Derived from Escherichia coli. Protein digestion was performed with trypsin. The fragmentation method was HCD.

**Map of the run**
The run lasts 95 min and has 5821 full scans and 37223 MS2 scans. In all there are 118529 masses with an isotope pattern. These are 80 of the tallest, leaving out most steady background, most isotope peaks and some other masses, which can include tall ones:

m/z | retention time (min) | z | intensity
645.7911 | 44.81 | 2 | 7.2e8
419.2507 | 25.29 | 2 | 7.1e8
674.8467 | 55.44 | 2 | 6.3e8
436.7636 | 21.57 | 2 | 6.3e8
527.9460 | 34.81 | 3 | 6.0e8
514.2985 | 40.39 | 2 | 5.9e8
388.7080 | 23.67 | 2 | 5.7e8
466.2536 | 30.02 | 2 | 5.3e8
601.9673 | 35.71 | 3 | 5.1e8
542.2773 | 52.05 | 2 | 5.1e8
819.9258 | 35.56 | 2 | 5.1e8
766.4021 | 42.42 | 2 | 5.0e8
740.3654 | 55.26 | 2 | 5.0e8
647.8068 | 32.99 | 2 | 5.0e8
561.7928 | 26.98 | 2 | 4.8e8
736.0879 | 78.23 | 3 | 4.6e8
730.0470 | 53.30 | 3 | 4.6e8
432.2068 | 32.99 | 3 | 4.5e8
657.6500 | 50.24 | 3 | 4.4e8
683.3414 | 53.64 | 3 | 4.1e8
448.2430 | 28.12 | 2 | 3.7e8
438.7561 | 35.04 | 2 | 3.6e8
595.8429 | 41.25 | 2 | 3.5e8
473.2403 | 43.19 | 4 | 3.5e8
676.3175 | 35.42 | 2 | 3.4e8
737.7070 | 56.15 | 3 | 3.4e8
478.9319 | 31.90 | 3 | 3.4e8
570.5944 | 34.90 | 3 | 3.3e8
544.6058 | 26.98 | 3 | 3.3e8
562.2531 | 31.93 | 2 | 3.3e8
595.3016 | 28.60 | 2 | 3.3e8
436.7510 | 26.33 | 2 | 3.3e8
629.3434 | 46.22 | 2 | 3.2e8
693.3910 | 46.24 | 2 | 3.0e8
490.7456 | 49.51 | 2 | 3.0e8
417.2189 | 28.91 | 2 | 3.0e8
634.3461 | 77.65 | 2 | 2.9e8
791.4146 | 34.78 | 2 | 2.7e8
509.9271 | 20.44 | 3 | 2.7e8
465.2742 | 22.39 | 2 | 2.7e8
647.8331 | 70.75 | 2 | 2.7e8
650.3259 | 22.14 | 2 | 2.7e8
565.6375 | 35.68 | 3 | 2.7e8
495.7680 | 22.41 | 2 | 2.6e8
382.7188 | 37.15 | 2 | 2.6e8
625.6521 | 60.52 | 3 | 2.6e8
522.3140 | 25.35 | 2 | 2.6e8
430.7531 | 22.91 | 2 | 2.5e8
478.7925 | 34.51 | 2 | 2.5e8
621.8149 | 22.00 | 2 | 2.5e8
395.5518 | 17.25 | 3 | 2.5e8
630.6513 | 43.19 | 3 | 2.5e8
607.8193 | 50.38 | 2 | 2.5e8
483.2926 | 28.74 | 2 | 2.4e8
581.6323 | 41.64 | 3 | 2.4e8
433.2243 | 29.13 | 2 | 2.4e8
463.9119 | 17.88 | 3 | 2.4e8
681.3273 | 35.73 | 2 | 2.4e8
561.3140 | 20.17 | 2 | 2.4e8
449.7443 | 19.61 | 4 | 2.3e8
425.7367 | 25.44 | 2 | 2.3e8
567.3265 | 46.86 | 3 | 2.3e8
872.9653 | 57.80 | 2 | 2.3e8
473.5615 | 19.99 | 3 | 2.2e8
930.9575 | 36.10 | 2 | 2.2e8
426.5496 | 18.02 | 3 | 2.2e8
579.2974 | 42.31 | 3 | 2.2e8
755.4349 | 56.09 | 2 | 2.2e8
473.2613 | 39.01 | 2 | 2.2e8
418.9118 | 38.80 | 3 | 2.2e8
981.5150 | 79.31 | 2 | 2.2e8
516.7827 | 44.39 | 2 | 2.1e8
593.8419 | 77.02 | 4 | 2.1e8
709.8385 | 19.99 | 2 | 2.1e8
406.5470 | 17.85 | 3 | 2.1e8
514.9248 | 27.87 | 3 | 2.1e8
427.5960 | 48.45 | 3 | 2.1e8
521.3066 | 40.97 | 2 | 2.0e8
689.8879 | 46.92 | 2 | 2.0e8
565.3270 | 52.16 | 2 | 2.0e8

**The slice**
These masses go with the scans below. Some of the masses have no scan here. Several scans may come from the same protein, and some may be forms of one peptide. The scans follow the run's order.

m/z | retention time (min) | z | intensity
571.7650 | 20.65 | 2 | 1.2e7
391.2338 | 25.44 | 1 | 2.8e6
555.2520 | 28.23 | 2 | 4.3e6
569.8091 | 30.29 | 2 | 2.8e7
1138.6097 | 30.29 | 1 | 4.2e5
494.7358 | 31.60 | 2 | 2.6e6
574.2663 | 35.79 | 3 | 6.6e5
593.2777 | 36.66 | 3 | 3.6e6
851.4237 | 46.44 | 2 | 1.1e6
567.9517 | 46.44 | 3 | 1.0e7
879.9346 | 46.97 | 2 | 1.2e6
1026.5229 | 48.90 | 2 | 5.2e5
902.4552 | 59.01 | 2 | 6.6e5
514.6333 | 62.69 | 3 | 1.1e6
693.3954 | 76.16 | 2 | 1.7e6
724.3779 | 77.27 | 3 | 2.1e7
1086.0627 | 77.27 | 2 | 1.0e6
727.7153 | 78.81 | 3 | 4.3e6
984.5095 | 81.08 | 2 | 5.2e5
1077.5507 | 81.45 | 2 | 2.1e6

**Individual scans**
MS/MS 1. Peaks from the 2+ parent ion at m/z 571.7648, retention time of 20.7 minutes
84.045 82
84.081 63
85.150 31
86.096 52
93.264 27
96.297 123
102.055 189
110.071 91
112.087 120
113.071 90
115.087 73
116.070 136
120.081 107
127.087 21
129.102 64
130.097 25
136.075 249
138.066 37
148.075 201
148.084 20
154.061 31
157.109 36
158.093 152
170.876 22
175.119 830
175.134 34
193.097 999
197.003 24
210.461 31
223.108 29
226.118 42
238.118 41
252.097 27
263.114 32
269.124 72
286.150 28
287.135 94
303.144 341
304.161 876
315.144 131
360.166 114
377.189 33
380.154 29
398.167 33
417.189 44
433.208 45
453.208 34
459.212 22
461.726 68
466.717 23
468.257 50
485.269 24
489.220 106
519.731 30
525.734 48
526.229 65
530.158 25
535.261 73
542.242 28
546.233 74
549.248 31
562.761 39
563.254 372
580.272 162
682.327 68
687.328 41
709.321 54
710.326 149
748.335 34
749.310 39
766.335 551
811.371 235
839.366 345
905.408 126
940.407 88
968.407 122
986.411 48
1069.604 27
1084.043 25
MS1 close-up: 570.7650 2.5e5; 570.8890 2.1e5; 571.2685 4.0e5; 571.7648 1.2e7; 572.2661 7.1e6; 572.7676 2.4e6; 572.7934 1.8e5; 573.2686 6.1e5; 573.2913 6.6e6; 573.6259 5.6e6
ID: (+57.02)-YRGEFEER
Match confidence: probable
From: Chaperone protein ClpB (clpB, P63285)
Interpreted peaks:
* 175.119 = y1
* 304.161 = y2
* 433.208 = y3
* 580.272 = y4
* 709.321 = y5
* 766.335 = y6
* 461.726 = y7++
* 377.189 = b2
* 563.254 = b4
* 710.326 = b5
* 839.366 = b6
* 968.407 = b7
* 157.109 = y1-H2O
* 158.093 = y1-NH3
* 286.150 = y2-H2O
* 287.135 = y2-NH3
* 748.335 = y6-H2O
* 749.310 = y6-NH3
* 905.408 = y7-NH3
* 453.208 = y7-NH3++
* 360.166 = b2-NH3
* 417.189 = b3-NH3
* 546.233 = b4-NH3
* 193.097 = a1
* 535.261 = a4
* 682.327 = a5
* 811.371 = a6
* 562.761 = precursor-H2O++
* 84.045 = imm. E-H2O
* 102.055 = imm. E
* 112.087 = imm. R-NH3
* 120.081 = imm. F
* 136.075 = imm. Y

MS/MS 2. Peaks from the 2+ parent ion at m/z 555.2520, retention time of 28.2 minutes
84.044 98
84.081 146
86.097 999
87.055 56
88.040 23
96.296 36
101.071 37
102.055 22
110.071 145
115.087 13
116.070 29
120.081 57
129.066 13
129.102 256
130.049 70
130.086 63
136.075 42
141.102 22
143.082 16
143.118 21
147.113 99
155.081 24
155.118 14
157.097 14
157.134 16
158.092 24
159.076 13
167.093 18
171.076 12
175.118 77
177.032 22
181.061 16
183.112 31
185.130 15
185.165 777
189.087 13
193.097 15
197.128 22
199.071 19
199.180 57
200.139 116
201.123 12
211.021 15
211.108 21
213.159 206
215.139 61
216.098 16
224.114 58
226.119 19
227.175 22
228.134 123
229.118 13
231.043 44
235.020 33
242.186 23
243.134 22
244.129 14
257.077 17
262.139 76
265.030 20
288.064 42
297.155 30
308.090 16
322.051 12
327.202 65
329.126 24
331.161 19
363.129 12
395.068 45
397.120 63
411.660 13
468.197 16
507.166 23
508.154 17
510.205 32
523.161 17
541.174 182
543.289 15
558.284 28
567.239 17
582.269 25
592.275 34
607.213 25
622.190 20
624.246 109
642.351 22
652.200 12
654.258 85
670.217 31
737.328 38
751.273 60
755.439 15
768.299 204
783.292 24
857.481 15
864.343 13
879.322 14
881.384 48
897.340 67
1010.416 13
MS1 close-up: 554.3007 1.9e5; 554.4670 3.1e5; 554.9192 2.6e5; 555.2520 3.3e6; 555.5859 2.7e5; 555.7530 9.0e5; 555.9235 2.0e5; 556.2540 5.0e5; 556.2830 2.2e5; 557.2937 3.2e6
ID: VLNLC(+305.07)DK
Match confidence: favoured
From: Chaperone protein ClpB (clpB, P63285), if the peptide is right
Interpreted peaks:
* 147.113 = y1
* 262.139 = y2
* 670.217 = y3
* 783.292 = y4
* 897.340 = y5
* 1010.416 = y6
* 213.159 = b2
* 327.202 = b3
* 129.102 = y1-H2O
* 130.086 = y1-NH3
* 244.129 = y2-H2O
* 652.200 = y3-H2O
* 879.322 = y5-H2O
* 185.165 = a2
* 200.139 = LN-CO internal
* 228.134 = LN internal
* 84.081 = imm. K-NH3
* 86.097 = imm. L/I
* 87.055 = imm. N
* 88.040 = imm. D

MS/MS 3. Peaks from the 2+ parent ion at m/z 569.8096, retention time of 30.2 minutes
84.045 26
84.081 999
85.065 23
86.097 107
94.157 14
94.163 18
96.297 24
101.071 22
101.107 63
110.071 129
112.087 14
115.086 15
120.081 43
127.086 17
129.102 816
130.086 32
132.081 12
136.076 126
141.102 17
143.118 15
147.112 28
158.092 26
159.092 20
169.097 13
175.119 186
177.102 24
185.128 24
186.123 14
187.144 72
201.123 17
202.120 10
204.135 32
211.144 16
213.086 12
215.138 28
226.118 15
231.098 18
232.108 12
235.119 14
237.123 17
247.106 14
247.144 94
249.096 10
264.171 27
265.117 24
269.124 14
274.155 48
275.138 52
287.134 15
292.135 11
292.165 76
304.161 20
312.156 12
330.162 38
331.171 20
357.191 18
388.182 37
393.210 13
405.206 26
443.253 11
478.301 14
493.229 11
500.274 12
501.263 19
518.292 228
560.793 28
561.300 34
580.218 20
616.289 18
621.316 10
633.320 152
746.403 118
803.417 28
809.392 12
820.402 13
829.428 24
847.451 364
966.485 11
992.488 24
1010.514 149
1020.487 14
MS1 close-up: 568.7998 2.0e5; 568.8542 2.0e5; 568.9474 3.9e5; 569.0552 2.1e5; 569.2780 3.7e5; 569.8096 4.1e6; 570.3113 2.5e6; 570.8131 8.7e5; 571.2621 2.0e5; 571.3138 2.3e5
ID: KYTIDLTER
Match confidence: secure
From: Chaperone protein ClpB (clpB, P63285)
Interpreted peaks:
* 175.119 = y1
* 304.161 = y2
* 405.206 = y3
* 518.292 = y4
* 633.320 = y5
* 746.403 = y6
* 847.451 = y7
* 1010.514 = y8
* 292.165 = b2
* 393.210 = b3
* 158.092 = y1-NH3
* 287.134 = y2-NH3
* 388.182 = y3-NH3
* 501.263 = y4-NH3
* 616.289 = y5-NH3
* 274.155 = b2-H2O
* 275.138 = b2-NH3
* 101.107 = a1
* 264.171 = a2
* 561.300 = precursor-NH3++
* 493.229 = YTID internal
* 84.045 = imm. E-H2O
* 84.081 = imm. K-NH3
* 86.097 = imm. L/I
* 112.087 = imm. R-NH3
* 136.076 = imm. Y

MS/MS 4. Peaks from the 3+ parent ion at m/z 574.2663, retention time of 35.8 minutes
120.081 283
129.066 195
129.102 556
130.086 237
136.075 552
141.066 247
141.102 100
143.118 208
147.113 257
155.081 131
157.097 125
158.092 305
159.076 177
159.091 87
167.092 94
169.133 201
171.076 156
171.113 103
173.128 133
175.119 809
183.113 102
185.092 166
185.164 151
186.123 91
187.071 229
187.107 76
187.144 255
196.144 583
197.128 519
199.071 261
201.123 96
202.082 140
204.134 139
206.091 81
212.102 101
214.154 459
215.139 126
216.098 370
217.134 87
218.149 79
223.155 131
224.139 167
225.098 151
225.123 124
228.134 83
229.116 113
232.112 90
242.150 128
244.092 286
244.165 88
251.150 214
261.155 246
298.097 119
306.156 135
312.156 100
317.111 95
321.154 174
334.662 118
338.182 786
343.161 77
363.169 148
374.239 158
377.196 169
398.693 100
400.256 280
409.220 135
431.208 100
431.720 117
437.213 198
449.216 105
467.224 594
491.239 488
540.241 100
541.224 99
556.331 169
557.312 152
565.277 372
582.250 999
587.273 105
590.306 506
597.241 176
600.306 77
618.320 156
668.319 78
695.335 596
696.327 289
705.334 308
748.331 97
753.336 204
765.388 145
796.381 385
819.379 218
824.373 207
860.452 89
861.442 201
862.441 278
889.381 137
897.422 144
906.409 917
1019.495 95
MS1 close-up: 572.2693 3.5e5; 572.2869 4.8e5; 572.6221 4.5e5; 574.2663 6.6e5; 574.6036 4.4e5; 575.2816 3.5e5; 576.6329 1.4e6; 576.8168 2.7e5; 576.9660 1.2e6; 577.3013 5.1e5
ID: GELHC(+57.02)VGATTLDEYR
Match confidence: probable
From: Chaperone protein ClpB (clpB, P63285)
Interpreted peaks:
* 175.119 = y1
* 338.182 = y2
* 467.224 = y3
* 582.250 = y4
* 695.335 = y5
* 796.381 = y6
* 398.693 = y6++
* 897.422 = y7
* 449.216 = y7++
* 187.071 = b2
* 437.213 = b4
* 597.241 = b5
* 753.336 = b7
* 824.373 = b8
* 158.092 = y1-NH3
* 321.154 = y2-NH3
* 159.076 = a2
* 409.220 = a4
* 228.134 = VGA internal
* 136.075 = imm. Y

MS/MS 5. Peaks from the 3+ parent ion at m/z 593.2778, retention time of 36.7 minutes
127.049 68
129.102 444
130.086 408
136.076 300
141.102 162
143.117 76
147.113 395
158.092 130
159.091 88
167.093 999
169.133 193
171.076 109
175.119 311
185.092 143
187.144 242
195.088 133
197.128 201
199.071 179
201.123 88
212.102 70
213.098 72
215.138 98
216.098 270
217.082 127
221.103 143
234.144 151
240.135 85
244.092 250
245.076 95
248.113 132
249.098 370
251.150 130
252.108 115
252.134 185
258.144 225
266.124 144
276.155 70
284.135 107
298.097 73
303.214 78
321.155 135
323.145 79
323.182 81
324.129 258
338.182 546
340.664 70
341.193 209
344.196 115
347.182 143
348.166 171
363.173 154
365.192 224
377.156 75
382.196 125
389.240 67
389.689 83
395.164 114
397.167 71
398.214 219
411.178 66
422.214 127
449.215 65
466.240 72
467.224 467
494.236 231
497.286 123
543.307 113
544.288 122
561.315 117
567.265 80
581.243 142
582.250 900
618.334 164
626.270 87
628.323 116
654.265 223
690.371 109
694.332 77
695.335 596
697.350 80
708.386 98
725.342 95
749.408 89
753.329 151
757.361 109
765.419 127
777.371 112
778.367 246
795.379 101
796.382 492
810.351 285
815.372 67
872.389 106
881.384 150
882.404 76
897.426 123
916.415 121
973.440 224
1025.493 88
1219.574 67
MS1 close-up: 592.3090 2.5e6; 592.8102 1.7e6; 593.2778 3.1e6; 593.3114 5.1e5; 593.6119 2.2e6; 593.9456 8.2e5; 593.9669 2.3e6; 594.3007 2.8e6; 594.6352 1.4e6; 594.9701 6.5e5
Compared with scan 4, this peptide measures about 57.03 Da heavier. Recurring here: that scan's y1, y2, y3, y4, y5, y6, y7 and y7++. Moved by the same mass: scan 4's b4 to 494.236, b5 to 654.265.
ID: (+57.02)-GELHC(+57.02)VGATTLDEYR
Match confidence: favoured
From: Chaperone protein ClpB (clpB, P63285), if the peptide is right
Interpreted peaks:
* 175.119 = y1
* 338.182 = y2
* 467.224 = y3
* 582.250 = y4
* 695.335 = y5
* 348.166 = y5++
* 796.382 = y6
* 897.426 = y7
* 449.215 = y7++
* 1025.493 = y9
* 244.092 = b2
* 494.236 = b4
* 654.265 = b5
* 753.329 = b6
* 810.351 = b7
* 881.384 = b8
* 158.092 = y1-NH3
* 321.155 = y2-NH3
* 778.367 = y6-H2O
* 389.689 = y6-H2O++
* 216.098 = a2
* 466.240 = a4
* 626.270 = a5
* 725.342 = a6
* 397.167 = HC(+57.02)V internal
* 411.178 = LHC(+57.02) internal
* 136.076 = imm. Y

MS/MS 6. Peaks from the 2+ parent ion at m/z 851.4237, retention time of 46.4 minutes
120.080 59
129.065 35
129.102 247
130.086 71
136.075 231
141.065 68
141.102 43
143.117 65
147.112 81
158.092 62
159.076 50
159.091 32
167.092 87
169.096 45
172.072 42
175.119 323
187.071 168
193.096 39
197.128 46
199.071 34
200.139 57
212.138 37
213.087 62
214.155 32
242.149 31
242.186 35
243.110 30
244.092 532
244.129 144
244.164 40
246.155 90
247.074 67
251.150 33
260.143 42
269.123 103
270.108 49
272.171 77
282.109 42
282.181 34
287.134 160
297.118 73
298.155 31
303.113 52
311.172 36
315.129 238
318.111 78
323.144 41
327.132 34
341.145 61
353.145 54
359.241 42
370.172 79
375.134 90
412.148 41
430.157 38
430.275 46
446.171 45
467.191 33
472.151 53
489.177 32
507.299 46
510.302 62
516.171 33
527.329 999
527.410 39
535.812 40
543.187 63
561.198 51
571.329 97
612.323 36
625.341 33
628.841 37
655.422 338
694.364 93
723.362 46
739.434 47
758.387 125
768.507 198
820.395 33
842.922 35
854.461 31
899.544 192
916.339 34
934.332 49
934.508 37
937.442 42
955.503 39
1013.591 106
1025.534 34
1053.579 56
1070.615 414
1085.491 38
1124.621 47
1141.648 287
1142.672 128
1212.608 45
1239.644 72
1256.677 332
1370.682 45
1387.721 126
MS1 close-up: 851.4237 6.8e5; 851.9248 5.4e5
ID: ADGAMDAGNMLKPALAR
Match confidence: secure
From: Chaperone protein ClpB (clpB, P63285)
Interpreted peaks:
* 175.119 = y1
* 246.155 = y2
* 359.241 = y3
* 430.275 = y4
* 527.329 = y5
* 655.422 = y6
* 768.507 = y7
* 899.544 = y8
* 1013.591 = y9
* 507.299 = y9++
* 1070.615 = y10
* 535.812 = y10++
* 1141.648 = y11
* 571.329 = y11++
* 1256.677 = y12
* 628.841 = y12++
* 1387.721 = y13
* 694.364 = y13++
* 758.387 = y15++
* 187.071 = b2
* 244.092 = b3
* 315.129 = b4
* 446.171 = b5
* 561.198 = b6
* 934.332 = b10
* 158.092 = y1-NH3
* 510.302 = y5-NH3
* 1053.579 = y10-NH3
* 1124.621 = y11-NH3
* 1239.644 = y12-NH3
* 1370.682 = y13-NH3
* 297.118 = b4-H2O
* 543.187 = b6-H2O
* 916.339 = b10-H2O
* 159.076 = a2
* 287.134 = a4
* 842.922 = precursor-NH3++
* 129.065 = GA internal
* 141.102 = PA-CO internal
* 169.096 = PA internal
* 172.072 = GN internal
* 242.186 = LK internal
* 243.110 = AGN internal
* 247.074 = MD internal
* 282.181 = PAL internal
* 303.113 = GNM internal
* 318.111 = AMD internal
* 375.134 = DGAM internal

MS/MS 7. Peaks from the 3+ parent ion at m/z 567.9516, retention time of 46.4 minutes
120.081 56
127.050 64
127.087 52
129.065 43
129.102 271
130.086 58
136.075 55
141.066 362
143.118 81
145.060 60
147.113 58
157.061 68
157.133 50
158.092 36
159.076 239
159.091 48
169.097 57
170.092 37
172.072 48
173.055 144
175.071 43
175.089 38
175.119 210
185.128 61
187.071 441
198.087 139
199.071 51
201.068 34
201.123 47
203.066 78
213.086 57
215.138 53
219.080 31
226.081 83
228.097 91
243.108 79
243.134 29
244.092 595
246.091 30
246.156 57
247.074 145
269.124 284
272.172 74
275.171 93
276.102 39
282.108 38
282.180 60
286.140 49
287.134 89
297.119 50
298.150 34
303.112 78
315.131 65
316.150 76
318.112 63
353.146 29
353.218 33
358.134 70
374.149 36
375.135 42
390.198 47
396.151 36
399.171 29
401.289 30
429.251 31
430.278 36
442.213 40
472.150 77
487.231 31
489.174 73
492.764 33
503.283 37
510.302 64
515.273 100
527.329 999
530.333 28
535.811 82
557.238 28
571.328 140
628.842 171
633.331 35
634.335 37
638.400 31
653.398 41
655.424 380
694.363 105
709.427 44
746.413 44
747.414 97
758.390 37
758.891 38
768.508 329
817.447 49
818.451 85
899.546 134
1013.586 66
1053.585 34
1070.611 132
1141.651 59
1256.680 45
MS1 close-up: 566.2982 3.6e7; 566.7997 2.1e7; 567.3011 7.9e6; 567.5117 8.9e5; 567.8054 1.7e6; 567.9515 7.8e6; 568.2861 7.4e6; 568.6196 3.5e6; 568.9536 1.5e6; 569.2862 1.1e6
The same neutral mass as scan 6, at another charge and at about the same time. Recurring here: that scan's y10, y10++, y11, y11++, y12, y12++, y13++ and y15++.
ID: ADGAMDAGNMLKPALAR
Match confidence: secure
From: Chaperone protein ClpB (clpB, P63285)
Interpreted peaks:
* 175.119 = y1
* 246.156 = y2
* 430.278 = y4
* 527.329 = y5
* 655.424 = y6
* 768.508 = y7
* 899.546 = y8
* 1013.586 = y9
* 1070.611 = y10
* 535.811 = y10++
* 1141.651 = y11
* 571.328 = y11++
* 1256.680 = y12
* 628.842 = y12++
* 694.363 = y13++
* 758.390 = y15++
* 187.071 = b2
* 244.092 = b3
* 315.131 = b4
* 158.092 = y1-NH3
* 510.302 = y5-NH3
* 638.400 = y6-NH3
* 1053.585 = y10-NH3
* 226.081 = b3-H2O
* 297.119 = b4-H2O
* 159.076 = a2
* 287.134 = a4
* 129.065 = GA internal
* 145.060 = DG-CO internal
* 157.133 = AL-CO internal
* 169.097 = PA internal
* 172.072 = GN internal
* 173.055 = DG internal
* 185.128 = AL internal
* 219.080 = MD-CO internal
* 243.108 = AGN internal
* 246.091 = NM internal
* 247.074 = MD internal
* 282.180 = PAL internal
* 303.112 = GNM internal
* 318.112 = AMD internal
* 353.218 = PALA internal
* 358.134 = DAGN internal
* 374.149 = AGNM internal
* 375.135 = DGAM internal
* 758.891 = y15++ M+1

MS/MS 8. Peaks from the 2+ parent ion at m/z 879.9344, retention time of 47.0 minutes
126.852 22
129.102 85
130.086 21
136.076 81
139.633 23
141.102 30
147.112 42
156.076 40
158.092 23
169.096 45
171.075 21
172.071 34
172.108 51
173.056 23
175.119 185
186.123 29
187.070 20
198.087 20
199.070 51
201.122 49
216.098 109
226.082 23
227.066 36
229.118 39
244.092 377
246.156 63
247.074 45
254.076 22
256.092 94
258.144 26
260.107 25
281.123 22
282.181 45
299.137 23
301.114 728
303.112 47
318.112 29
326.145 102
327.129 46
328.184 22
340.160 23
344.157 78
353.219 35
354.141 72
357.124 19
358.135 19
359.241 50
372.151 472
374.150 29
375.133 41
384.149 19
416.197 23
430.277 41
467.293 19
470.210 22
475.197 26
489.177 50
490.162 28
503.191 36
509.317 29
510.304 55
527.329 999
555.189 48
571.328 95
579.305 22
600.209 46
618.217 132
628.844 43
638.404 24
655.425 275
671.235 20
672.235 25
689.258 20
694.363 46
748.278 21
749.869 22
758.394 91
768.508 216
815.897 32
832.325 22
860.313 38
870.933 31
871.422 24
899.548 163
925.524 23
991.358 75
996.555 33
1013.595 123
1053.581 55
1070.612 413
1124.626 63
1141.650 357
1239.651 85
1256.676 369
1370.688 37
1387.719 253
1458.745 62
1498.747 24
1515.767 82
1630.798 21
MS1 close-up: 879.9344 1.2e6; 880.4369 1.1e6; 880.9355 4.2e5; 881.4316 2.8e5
Against scan 7, this peptide measures about 57.02 Da heavier. Shared peaks include scan 7's y9, y10, y11, y11++, y12, y12++, y13++ and y15++. Moved by the same mass: that scan's b2 to 244.092, b3 to 301.114, b4 to 372.151.
ID: (+57.02)-ADGAMDAGNMLKPALAR
Match confidence: probable
From: Chaperone protein ClpB (clpB, P63285)
Interpreted peaks:
* 175.119 = y1
* 246.156 = y2
* 359.241 = y3
* 430.277 = y4
* 527.329 = y5
* 655.425 = y6
* 768.508 = y7
* 899.548 = y8
* 1013.595 = y9
* 1070.612 = y10
* 1141.650 = y11
* 571.328 = y11++
* 1256.676 = y12
* 628.844 = y12++
* 1387.719 = y13
* 694.363 = y13++
* 1458.745 = y14
* 1515.767 = y15
* 758.394 = y15++
* 1630.798 = y16
* 815.897 = y16++
* 244.092 = b2
* 301.114 = b3
* 372.151 = b4
* 503.191 = b5
* 618.217 = b6
* 689.258 = b7
* 860.313 = b9
* 991.358 = b10
* 158.092 = y1-NH3
* 510.304 = y5-NH3
* 638.404 = y6-NH3
* 996.555 = y9-NH3
* 1053.581 = y10-NH3
* 1124.626 = y11-NH3
* 1239.651 = y12-NH3
* 1370.688 = y13-NH3
* 1498.747 = y15-NH3
* 226.082 = b2-H2O
* 354.141 = b4-H2O
* 600.209 = b6-H2O
* 216.098 = a2
* 344.157 = a4
* 475.197 = a5
* 832.325 = a9
* 870.933 = precursor-H2O++
* 871.422 = precursor-NH3++
* 141.102 = PA-CO internal
* 169.096 = PA internal
* 172.071 = GN internal
* 173.056 = DG internal
* 187.070 = DA internal
* 247.074 = MD internal
* 260.107 = GAM internal
* 282.181 = PAL internal
* 303.112 = GNM internal
* 318.112 = AMD internal
* 353.219 = PALA internal
* 358.135 = DAGN internal
* 374.150 = AGNM internal
* 375.133 = DGAM internal
* 416.197 = GNML internal

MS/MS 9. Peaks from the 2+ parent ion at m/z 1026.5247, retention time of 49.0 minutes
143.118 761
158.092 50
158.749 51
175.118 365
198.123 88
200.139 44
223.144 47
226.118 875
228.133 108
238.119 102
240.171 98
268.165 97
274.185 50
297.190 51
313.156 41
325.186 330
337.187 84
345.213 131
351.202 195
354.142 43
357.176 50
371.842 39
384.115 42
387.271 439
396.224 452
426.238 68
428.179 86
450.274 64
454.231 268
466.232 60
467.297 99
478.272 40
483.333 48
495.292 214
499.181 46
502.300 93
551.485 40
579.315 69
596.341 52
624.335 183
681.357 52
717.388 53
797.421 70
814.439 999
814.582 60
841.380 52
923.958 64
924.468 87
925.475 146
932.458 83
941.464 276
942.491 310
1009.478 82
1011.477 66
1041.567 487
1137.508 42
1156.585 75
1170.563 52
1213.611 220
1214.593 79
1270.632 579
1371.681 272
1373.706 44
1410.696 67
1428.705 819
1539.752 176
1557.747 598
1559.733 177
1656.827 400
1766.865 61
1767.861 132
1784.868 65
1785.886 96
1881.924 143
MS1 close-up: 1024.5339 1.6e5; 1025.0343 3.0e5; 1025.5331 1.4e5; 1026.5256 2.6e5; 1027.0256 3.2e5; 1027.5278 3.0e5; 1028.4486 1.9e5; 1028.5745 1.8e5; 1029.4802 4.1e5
ID: (+57.02)-LPQVEGTGGDVQPSQDLVR
Match confidence: favoured
From: Chaperone protein ClpB (clpB, P63285), if the peptide is right
Interpreted peaks:
* 175.118 = y1
* 274.185 = y2
* 387.271 = y3
* 502.300 = y4
* 717.388 = y6
* 814.439 = y7
* 942.491 = y8
* 1041.567 = y9
* 1156.585 = y10
* 1213.611 = y11
* 1270.632 = y12
* 1371.681 = y13
* 1428.705 = y14
* 1557.747 = y15
* 1656.827 = y16
* 1784.868 = y17
* 1881.924 = y18
* 941.464 = y18++
* 268.165 = b2
* 396.224 = b3
* 495.292 = b4
* 624.335 = b5
* 681.357 = b6
* 1011.477 = b10
* 158.092 = y1-NH3
* 797.421 = y7-NH3
* 925.475 = y8-NH3
* 1410.696 = y14-H2O
* 1539.752 = y15-H2O
* 1766.865 = y17-H2O
* 1767.861 = y17-NH3
* 932.458 = y18-H2O++
* 478.272 = b4-NH3
* 143.118 = a1
* 240.171 = a2
* 467.297 = a4
* 596.341 = a5
* 198.123 = PQ-CO internal
* 200.139 = QV-CO internal
* 226.118 = PQ internal
* 228.133 = QV internal
* 325.186 = PQV internal
* 357.176 = QVE internal
* 428.179 = PSQD internal
* 454.231 = PQVE internal

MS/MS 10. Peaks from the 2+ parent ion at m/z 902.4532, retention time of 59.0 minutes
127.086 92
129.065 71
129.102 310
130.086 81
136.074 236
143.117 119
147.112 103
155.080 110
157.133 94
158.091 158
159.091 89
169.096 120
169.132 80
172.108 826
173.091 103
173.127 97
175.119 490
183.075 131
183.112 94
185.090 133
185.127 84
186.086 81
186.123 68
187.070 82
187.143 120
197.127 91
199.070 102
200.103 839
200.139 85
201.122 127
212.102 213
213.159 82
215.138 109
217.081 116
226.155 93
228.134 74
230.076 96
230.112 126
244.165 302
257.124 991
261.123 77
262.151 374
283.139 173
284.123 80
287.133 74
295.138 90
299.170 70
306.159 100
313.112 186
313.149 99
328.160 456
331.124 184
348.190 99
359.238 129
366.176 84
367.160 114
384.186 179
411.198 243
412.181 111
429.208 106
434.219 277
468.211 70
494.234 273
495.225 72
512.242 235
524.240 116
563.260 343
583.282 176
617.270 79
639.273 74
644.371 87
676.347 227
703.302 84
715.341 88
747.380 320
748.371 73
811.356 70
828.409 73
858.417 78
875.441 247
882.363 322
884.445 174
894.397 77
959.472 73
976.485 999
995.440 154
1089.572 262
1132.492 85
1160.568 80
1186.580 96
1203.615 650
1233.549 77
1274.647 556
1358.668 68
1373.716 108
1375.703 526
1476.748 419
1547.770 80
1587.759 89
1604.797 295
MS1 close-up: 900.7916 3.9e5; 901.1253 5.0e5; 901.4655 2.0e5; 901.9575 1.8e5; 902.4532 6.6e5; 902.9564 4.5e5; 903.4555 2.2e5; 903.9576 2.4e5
ID: (+57.02)-AAGATTANITQAIEQMR
Match confidence: probable
From: Chaperone protein ClpB (clpB, P63285)
Interpreted peaks:
* 175.119 = y1
* 306.159 = y2
* 434.219 = y3
* 563.260 = y4
* 676.347 = y5
* 747.380 = y6
* 875.441 = y7
* 976.485 = y8
* 1089.572 = y9
* 1203.615 = y10
* 1274.647 = y11
* 1375.703 = y12
* 1476.748 = y13
* 1547.770 = y14
* 1604.797 = y15
* 129.065 = b1
* 200.103 = b2
* 257.124 = b3
* 328.160 = b4
* 429.208 = b5
* 715.341 = b8
* 828.409 = b9
* 158.091 = y1-NH3
* 858.417 = y7-NH3
* 959.472 = y8-NH3
* 1186.580 = y10-NH3
* 1358.668 = y12-NH3
* 1587.759 = y15-NH3
* 411.198 = b5-H2O
* 512.242 = b6-H2O
* 583.282 = b7-H2O
* 172.108 = a2
* 155.080 = AT-H2O internal
* 157.133 = AI-CO internal
* 173.091 = AT internal
* 185.127 = AI internal
* 186.086 = AN internal
* 187.143 = IT-CO internal
* 197.127 = IT-H2O internal
* 200.139 = NI-CO internal
* 212.102 = TQ-H2O internal
* 215.138 = IT internal
* 228.134 = NI internal
* 230.112 = TQ internal
* 287.133 = TAN internal
* 299.170 = ANI internal

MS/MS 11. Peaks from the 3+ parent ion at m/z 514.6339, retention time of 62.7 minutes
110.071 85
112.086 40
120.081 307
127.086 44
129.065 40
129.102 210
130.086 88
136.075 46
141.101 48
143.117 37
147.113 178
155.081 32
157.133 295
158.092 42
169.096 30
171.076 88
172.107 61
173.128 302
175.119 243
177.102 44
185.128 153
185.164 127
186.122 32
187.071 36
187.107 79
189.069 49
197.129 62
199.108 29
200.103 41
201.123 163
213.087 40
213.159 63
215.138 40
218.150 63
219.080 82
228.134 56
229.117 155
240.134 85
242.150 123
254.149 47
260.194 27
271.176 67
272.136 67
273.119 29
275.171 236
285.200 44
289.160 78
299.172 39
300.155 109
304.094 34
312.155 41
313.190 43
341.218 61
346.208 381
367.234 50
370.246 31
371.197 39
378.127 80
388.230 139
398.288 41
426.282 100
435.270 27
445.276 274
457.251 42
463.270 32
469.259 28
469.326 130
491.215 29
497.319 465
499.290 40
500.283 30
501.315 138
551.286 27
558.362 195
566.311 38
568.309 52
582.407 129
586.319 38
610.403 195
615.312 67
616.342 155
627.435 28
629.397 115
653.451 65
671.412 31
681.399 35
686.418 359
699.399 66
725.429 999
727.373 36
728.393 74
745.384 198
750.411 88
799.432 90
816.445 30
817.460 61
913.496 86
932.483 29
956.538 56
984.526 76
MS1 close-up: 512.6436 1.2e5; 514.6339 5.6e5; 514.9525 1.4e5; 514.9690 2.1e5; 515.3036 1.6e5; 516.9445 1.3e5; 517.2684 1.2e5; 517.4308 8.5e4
ID: (+57.02)-RVLALDMGALVAGAK
Match confidence: favoured
From: Chaperone protein ClpB (clpB, P63285), if the peptide is right
Interpreted peaks:
* 147.113 = y1
* 218.150 = y2
* 275.171 = y3
* 346.208 = y4
* 445.276 = y5
* 558.362 = y6
* 629.397 = y7
* 686.418 = y8
* 817.460 = y9
* 932.483 = y10
* 426.282 = b3
* 497.319 = b4
* 610.403 = b5
* 725.429 = b6
* 913.496 = b8
* 457.251 = b8++
* 984.526 = b9
* 129.102 = y1-H2O
* 130.086 = y1-NH3
* 201.123 = y2-NH3
* 285.200 = a2
* 398.288 = a3
* 469.326 = a4
* 582.407 = a5
* 956.538 = a9
* 129.065 = GA internal
* 157.133 = LA-CO internal
* 185.128 = LA internal
* 185.164 = VL-CO internal
* 189.069 = MG internal
* 200.103 = AGA internal
* 213.159 = VL internal
* 228.134 = VAG internal
* 229.117 = LD internal
* 242.150 = GAL internal
* 299.172 = VAGA internal
* 300.155 = ALD internal
* 304.094 = DMG internal
* 341.218 = GALV internal
* 112.086 = imm. R-NH3

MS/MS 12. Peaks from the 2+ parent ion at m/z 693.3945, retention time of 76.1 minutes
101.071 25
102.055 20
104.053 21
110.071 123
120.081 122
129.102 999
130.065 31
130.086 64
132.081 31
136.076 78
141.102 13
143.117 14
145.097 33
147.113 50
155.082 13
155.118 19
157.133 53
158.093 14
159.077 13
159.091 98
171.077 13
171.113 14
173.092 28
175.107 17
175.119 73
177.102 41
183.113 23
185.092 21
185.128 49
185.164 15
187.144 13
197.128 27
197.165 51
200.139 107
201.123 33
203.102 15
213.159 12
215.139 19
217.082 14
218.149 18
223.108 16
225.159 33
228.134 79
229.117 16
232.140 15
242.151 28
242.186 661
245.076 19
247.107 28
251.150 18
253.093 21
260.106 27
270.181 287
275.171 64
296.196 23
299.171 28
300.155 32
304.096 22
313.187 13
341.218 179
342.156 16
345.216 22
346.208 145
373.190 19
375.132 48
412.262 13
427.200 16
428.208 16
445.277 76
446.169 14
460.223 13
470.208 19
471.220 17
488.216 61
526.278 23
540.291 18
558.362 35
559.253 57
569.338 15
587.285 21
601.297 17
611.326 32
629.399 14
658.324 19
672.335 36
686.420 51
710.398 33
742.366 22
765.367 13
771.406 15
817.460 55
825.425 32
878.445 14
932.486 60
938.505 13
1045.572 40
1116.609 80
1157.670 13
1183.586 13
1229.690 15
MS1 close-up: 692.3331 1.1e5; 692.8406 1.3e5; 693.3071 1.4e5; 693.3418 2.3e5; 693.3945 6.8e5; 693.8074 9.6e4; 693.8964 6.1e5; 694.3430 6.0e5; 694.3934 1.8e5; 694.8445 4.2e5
ID: (+57.02)-VLALDMGALVAGAK
Match confidence: probable
From: Chaperone protein ClpB (clpB, P63285)
Interpreted peaks:
* 147.113 = y1
* 218.149 = y2
* 275.171 = y3
* 346.208 = y4
* 445.277 = y5
* 558.362 = y6
* 629.399 = y7
* 686.420 = y8
* 817.460 = y9
* 932.486 = y10
* 1045.572 = y11
* 1116.609 = y12
* 1229.690 = y13
* 270.181 = b2
* 341.218 = b3
* 130.086 = y1-NH3
* 200.139 = y2-H2O
* 201.123 = y2-NH3
* 129.102 = a1
* 242.186 = a2
* 143.117 = VA-CO internal
* 157.133 = LA-CO internal
* 171.113 = VA internal
* 185.128 = LA internal
* 185.164 = LV-CO internal
* 213.159 = LV internal
* 228.134 = VAG internal
* 229.117 = LD internal
* 242.151 = GAL internal
* 260.106 = MGA internal
* 299.171 = VAGA internal
* 300.155 = ALD internal
* 304.096 = DMG internal
* 373.190 = MGAL internal
* 375.132 = DMGA internal
* 104.053 = imm. M

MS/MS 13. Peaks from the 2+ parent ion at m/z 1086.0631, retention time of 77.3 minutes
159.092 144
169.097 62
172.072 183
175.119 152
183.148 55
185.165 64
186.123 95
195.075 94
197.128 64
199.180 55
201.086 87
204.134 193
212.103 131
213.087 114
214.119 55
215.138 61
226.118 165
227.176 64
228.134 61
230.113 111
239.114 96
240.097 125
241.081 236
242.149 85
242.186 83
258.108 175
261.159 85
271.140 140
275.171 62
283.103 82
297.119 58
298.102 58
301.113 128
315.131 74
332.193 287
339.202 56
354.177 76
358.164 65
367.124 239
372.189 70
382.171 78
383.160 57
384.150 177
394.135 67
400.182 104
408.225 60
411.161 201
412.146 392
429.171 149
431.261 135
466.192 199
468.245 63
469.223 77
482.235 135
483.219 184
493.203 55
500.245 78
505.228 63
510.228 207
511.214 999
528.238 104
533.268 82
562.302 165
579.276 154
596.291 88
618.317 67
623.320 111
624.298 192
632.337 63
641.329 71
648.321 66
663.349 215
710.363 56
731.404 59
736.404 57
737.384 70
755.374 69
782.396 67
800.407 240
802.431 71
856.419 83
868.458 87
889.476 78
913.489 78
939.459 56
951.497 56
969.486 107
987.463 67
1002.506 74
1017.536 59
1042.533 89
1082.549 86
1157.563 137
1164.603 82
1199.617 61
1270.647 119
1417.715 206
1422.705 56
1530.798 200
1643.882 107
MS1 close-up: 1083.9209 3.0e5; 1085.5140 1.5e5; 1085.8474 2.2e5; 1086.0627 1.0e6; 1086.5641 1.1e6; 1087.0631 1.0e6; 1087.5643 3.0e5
ID: QEGNVILFIDELHTMVGAGK
Match confidence: secure
From: Chaperone protein ClpB (clpB, P63285)
Interpreted peaks:
* 204.134 = y2
* 275.171 = y3
* 332.193 = y4
* 431.261 = y5
* 562.302 = y6
* 663.349 = y7
* 800.407 = y8
* 913.489 = y9
* 1042.533 = y10
* 1157.563 = y11
* 1270.647 = y12
* 1417.715 = y13
* 1530.798 = y14
* 1643.882 = y15
* 258.108 = b2
* 315.131 = b3
* 429.171 = b4
* 528.238 = b5
* 641.329 = b6
* 186.123 = y2-H2O
* 782.396 = y8-H2O
* 240.097 = b2-H2O
* 241.081 = b2-NH3
* 297.119 = b3-H2O
* 298.102 = b3-NH3
* 411.161 = b4-H2O
* 412.146 = b4-NH3
* 510.228 = b5-H2O
* 511.214 = b5-NH3
* 623.320 = b6-H2O
* 624.298 = b6-NH3
* 736.404 = b7-H2O
* 737.384 = b7-NH3
* 230.113 = a2
* 500.245 = a5
* 172.072 = GN internal
* 199.180 = IL-CO internal
* 214.119 = NV internal
* 227.176 = IL internal
* 228.134 = VGA internal
* 239.114 = HT internal
* 261.159 = LF internal
* 271.140 = GNV internal
* 283.103 = EGN-H2O internal
* 301.113 = EGN internal
* 400.182 = EGNV internal
* 469.223 = HTMV internal
* 505.228 = FIDE internal

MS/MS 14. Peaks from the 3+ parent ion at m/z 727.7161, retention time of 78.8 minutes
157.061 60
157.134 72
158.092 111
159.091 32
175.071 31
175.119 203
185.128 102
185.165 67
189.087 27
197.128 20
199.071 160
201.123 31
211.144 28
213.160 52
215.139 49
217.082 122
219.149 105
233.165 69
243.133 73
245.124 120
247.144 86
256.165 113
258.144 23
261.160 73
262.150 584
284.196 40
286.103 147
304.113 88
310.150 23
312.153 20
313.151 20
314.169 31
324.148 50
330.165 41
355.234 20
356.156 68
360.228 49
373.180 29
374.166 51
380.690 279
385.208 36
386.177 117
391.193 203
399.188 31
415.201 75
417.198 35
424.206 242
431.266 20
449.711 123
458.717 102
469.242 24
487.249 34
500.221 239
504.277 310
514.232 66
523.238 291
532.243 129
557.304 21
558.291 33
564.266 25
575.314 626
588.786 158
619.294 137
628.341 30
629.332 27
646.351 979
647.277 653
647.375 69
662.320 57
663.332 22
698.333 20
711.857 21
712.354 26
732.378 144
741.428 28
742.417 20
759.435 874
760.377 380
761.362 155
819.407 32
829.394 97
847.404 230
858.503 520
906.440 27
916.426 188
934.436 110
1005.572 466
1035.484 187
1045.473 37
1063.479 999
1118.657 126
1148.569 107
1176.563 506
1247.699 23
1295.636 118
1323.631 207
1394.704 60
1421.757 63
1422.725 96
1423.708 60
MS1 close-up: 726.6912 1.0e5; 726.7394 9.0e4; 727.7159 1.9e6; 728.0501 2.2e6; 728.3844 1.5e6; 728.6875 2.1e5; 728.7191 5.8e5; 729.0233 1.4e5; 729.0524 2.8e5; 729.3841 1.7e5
ID: (+57.02)-RGDNFISSELFVLAALESR
Match confidence: favoured
Close rivals: RGD(+57.02)NFISSELFVLAALESR (outside chance)
Positional isomers that this scan does not fully resolve.
From: Chaperone protein ClpB (clpB, P63285), if the peptide is right
Interpreted peaks under the best match:
* 175.119 = y1
* 262.150 = y2
* 391.193 = y3
* 504.277 = y4
* 575.314 = y5
* 646.351 = y6
* 759.435 = y7
* 858.503 = y8
* 1005.572 = y9
* 1118.657 = y10
* 1247.699 = y11
* 1421.757 = y13
* 386.177 = b3
* 500.221 = b4
* 324.148 = b5++
* 760.377 = b6
* 380.690 = b6++
* 847.404 = b7
* 424.206 = b7++
* 934.436 = b8
* 1063.479 = b9
* 532.243 = b9++
* 1176.563 = b10
* 588.786 = b10++
* 1323.631 = b11
* 662.320 = b11++
* 711.857 = b12++
* 158.092 = y1-NH3
* 245.124 = y2-NH3
* 373.180 = y3-H2O
* 374.166 = y3-NH3
* 487.249 = y4-NH3
* 557.304 = y5-H2O
* 558.291 = y5-NH3
* 628.341 = y6-H2O
* 741.428 = y7-H2O
* 829.394 = b7-H2O
* 415.201 = b7-H2O++
* 916.426 = b8-H2O
* 458.717 = b8-H2O++
* 1045.473 = b9-H2O
* 523.238 = b9-H2O++
* 732.378 = a6
* 819.407 = a7
* 906.440 = a8
* 1035.484 = a9
* 1148.569 = a10
* 1295.636 = a11
* 157.061 = SS-H2O internal
* 157.134 = LA-CO internal
* 175.071 = SS internal
* 185.128 = LA internal
* 185.165 = VL-CO internal
* 189.087 = SE-CO internal
* 199.071 = SE-H2O internal
* 201.123 = IS internal
* 213.160 = VL internal
* 215.139 = EL-CO internal
* 217.082 = SE internal
* 219.149 = FV-CO internal
* 233.165 = FI-CO internal
* 243.133 = EL internal
* 247.144 = FV internal
* 256.165 = LAA internal
* 261.160 = FI internal
* 284.196 = VLA internal
* 286.103 = SSE-H2O internal
* 304.113 = SSE internal
* 312.153 = SEL-H2O internal
* 314.169 = ALE internal
* 330.165 = SEL internal
* 355.234 = VLAA internal
* 360.228 = LFV internal
* 385.208 = AALE internal
* 417.198 = ISSE internal
* 431.266 = FVLA internal
* 712.354 = b12++ M+1

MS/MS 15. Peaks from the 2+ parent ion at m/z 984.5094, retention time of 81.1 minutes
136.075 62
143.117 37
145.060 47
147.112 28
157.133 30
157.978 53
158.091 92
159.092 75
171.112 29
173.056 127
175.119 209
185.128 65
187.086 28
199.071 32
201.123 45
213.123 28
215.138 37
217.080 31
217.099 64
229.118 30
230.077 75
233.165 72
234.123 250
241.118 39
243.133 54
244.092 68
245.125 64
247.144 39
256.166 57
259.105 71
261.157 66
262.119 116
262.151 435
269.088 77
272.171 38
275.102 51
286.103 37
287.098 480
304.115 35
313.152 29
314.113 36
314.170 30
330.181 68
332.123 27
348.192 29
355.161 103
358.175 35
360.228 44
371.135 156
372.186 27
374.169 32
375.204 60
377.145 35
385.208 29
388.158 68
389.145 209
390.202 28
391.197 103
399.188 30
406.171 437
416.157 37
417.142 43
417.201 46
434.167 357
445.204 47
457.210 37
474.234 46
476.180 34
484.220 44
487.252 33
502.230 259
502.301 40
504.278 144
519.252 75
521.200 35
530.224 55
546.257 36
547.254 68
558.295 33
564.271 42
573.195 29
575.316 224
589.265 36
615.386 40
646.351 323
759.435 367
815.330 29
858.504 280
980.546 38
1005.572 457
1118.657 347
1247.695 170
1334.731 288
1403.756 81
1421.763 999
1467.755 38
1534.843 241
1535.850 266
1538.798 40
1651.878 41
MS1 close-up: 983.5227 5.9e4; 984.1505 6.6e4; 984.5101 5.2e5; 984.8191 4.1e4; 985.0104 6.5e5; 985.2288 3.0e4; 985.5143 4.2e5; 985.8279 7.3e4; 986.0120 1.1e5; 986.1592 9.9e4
ID: GDNFISSELFVLAALESR
Match confidence: secure
From: Chaperone protein ClpB (clpB, P63285)
Interpreted peaks:
* 175.119 = y1
* 262.151 = y2
* 391.197 = y3
* 504.278 = y4
* 575.316 = y5
* 646.351 = y6
* 759.435 = y7
* 858.504 = y8
* 1005.572 = y9
* 1118.657 = y10
* 1247.695 = y11
* 1334.731 = y12
* 1421.763 = y13
* 1534.843 = y14
* 173.056 = b2
* 287.098 = b3
* 434.167 = b4
* 547.254 = b5
* 158.091 = y1-NH3
* 245.125 = y2-NH3
* 374.169 = y3-NH3
* 487.252 = y4-NH3
* 1403.756 = y13-H2O
* 269.088 = b3-H2O
* 416.157 = b4-H2O
* 417.142 = b4-NH3
* 530.224 = b5-NH3
* 145.060 = a2
* 259.105 = a3
* 406.171 = a4
* 519.252 = a5
* 157.133 = LA-CO internal
* 185.128 = LA internal
* 199.071 = SE-H2O internal
* 201.123 = IS internal
* 215.138 = EL-CO internal
* 217.080 = SE internal
* 230.077 = DN internal
* 233.165 = FI-CO internal
* 234.123 = NF-CO internal
* 243.133 = EL internal
* 247.144 = FV internal
* 256.166 = LAA internal
* 261.157 = FI internal
* 262.119 = NF internal
* 286.103 = SSE-H2O internal
* 304.115 = SSE internal
* 314.170 = ALE internal
* 330.181 = FIS-H2O internal
* 348.192 = FIS internal
* 360.228 = LFV internal
* 375.204 = NFI internal
* 377.145 = DNF internal
* 385.208 = AALE internal
* 390.202 = ELF internal
* 1535.850 = y14 M+1

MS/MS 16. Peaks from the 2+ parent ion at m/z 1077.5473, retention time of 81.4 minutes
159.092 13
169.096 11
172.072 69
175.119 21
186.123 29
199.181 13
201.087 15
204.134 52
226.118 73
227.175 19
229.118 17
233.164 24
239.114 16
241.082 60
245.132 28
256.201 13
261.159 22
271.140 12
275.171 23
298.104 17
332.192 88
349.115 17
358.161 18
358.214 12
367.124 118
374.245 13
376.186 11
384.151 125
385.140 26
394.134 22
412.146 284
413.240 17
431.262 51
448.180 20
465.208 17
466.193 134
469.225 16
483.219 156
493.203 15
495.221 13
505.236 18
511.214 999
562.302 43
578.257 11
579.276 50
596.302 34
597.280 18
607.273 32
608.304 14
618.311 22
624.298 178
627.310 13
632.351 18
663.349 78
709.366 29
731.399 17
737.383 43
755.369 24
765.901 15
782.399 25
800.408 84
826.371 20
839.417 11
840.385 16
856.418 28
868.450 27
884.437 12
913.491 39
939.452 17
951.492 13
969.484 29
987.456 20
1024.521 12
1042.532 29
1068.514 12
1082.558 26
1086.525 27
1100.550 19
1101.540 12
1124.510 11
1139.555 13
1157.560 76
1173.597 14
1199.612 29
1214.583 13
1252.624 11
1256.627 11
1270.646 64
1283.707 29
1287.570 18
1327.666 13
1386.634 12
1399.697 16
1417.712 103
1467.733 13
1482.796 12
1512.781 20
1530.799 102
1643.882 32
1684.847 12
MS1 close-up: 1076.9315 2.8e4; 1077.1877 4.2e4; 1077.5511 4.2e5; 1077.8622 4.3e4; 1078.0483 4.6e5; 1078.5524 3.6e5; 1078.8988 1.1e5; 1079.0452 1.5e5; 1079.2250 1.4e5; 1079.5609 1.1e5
Relative to scan 13, this peptide measures about 17.03 Da lighter. The peaks in common include that scan's y8, y9, y10, y11, y12, y13, y14 and y15. Shifted by that mass: scan 13's b2 to 241.082, b3 to 298.104, b4 to 412.146, b5 to 511.214, b6 to 624.298.
ID: (-17.03)-QEGNVILFIDELHTMVGAGK
Match confidence: secure
From: Chaperone protein ClpB (clpB, P63285)
Interpreted peaks:
* 204.134 = y2
* 275.171 = y3
* 332.192 = y4
* 431.262 = y5
* 562.302 = y6
* 663.349 = y7
* 800.408 = y8
* 913.491 = y9
* 1042.532 = y10
* 1157.560 = y11
* 1270.646 = y12
* 1417.712 = y13
* 709.366 = y13++
* 1530.799 = y14
* 765.901 = y14++
* 1643.882 = y15
* 241.082 = b2
* 298.104 = b3
* 412.146 = b4
* 511.214 = b5
* 624.298 = b6
* 737.383 = b7
* 186.123 = y2-H2O
* 782.399 = y8-H2O
* 1024.521 = y10-H2O
* 1139.555 = y11-H2O
* 1252.624 = y12-H2O
* 627.310 = y12-NH3++
* 1399.697 = y13-H2O
* 1512.781 = y14-H2O
* 394.134 = b4-H2O
* 493.203 = b5-H2O
* 607.273 = b6-NH3
* 384.151 = a4
* 483.219 = a5
* 596.302 = a6
* 172.072 = GN internal
* 199.181 = IL-CO internal
* 227.175 = IL internal
* 229.118 = ID internal
* 233.164 = LF-CO internal
* 239.114 = HT internal
* 261.159 = LF internal
* 271.140 = GNV internal
* 358.161 = IDE internal
* 374.245 = ILF internal
* 376.186 = FID internal
* 469.225 = HTMV internal
* 495.221 = DELH internal

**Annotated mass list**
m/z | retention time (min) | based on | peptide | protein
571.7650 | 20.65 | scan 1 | (+57.02)-YRGEFEER | clpB
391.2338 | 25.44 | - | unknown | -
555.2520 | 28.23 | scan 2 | VLNLC(+305.07)DK (uncertain) | clpB, if the peptide is right
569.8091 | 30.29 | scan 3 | KYTIDLTER | clpB
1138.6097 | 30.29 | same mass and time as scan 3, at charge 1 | KYTIDLTER | clpB
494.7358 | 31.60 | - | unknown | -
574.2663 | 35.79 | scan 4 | GELHC(+57.02)VGATTLDEYR | clpB
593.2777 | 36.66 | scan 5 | (+57.02)-GELHC(+57.02)VGATTLDEYR (uncertain) | clpB, if the peptide is right
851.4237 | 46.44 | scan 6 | ADGAMDAGNMLKPALAR | clpB
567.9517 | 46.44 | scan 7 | ADGAMDAGNMLKPALAR | clpB
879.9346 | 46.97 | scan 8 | (+57.02)-ADGAMDAGNMLKPALAR | clpB
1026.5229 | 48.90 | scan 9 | (+57.02)-LPQVEGTGGDVQPSQDLVR (uncertain) | clpB, if the peptide is right
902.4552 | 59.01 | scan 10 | (+57.02)-AAGATTANITQAIEQMR | clpB
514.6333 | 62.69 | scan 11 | (+57.02)-RVLALDMGALVAGAK (uncertain) | clpB, if the peptide is right
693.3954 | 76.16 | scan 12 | (+57.02)-VLALDMGALVAGAK | clpB
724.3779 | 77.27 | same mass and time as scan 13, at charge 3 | QEGNVILFIDELHTMVGAGK | clpB
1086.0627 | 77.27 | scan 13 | QEGNVILFIDELHTMVGAGK | clpB
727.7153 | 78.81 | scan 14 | (+57.02)-RGDNFISSELFVLAALESR (uncertain) | clpB, if the peptide is right
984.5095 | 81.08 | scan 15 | GDNFISSELFVLAALESR | clpB
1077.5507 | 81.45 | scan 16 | (-17.03)-QEGNVILFIDELHTMVGAGK | clpB

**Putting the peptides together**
- Scans 1, 3, 4, 6, 7, 8, 10, 12, 13, 15 and 16: 8 peptides of Chaperone protein ClpB (clpB, P63285). These scans cover residues 102-119, 128-144, 163-171, 237-258 and 269-320 of its 857 residues. Scans 2, 5, 9, 11 and 14 may belong here too.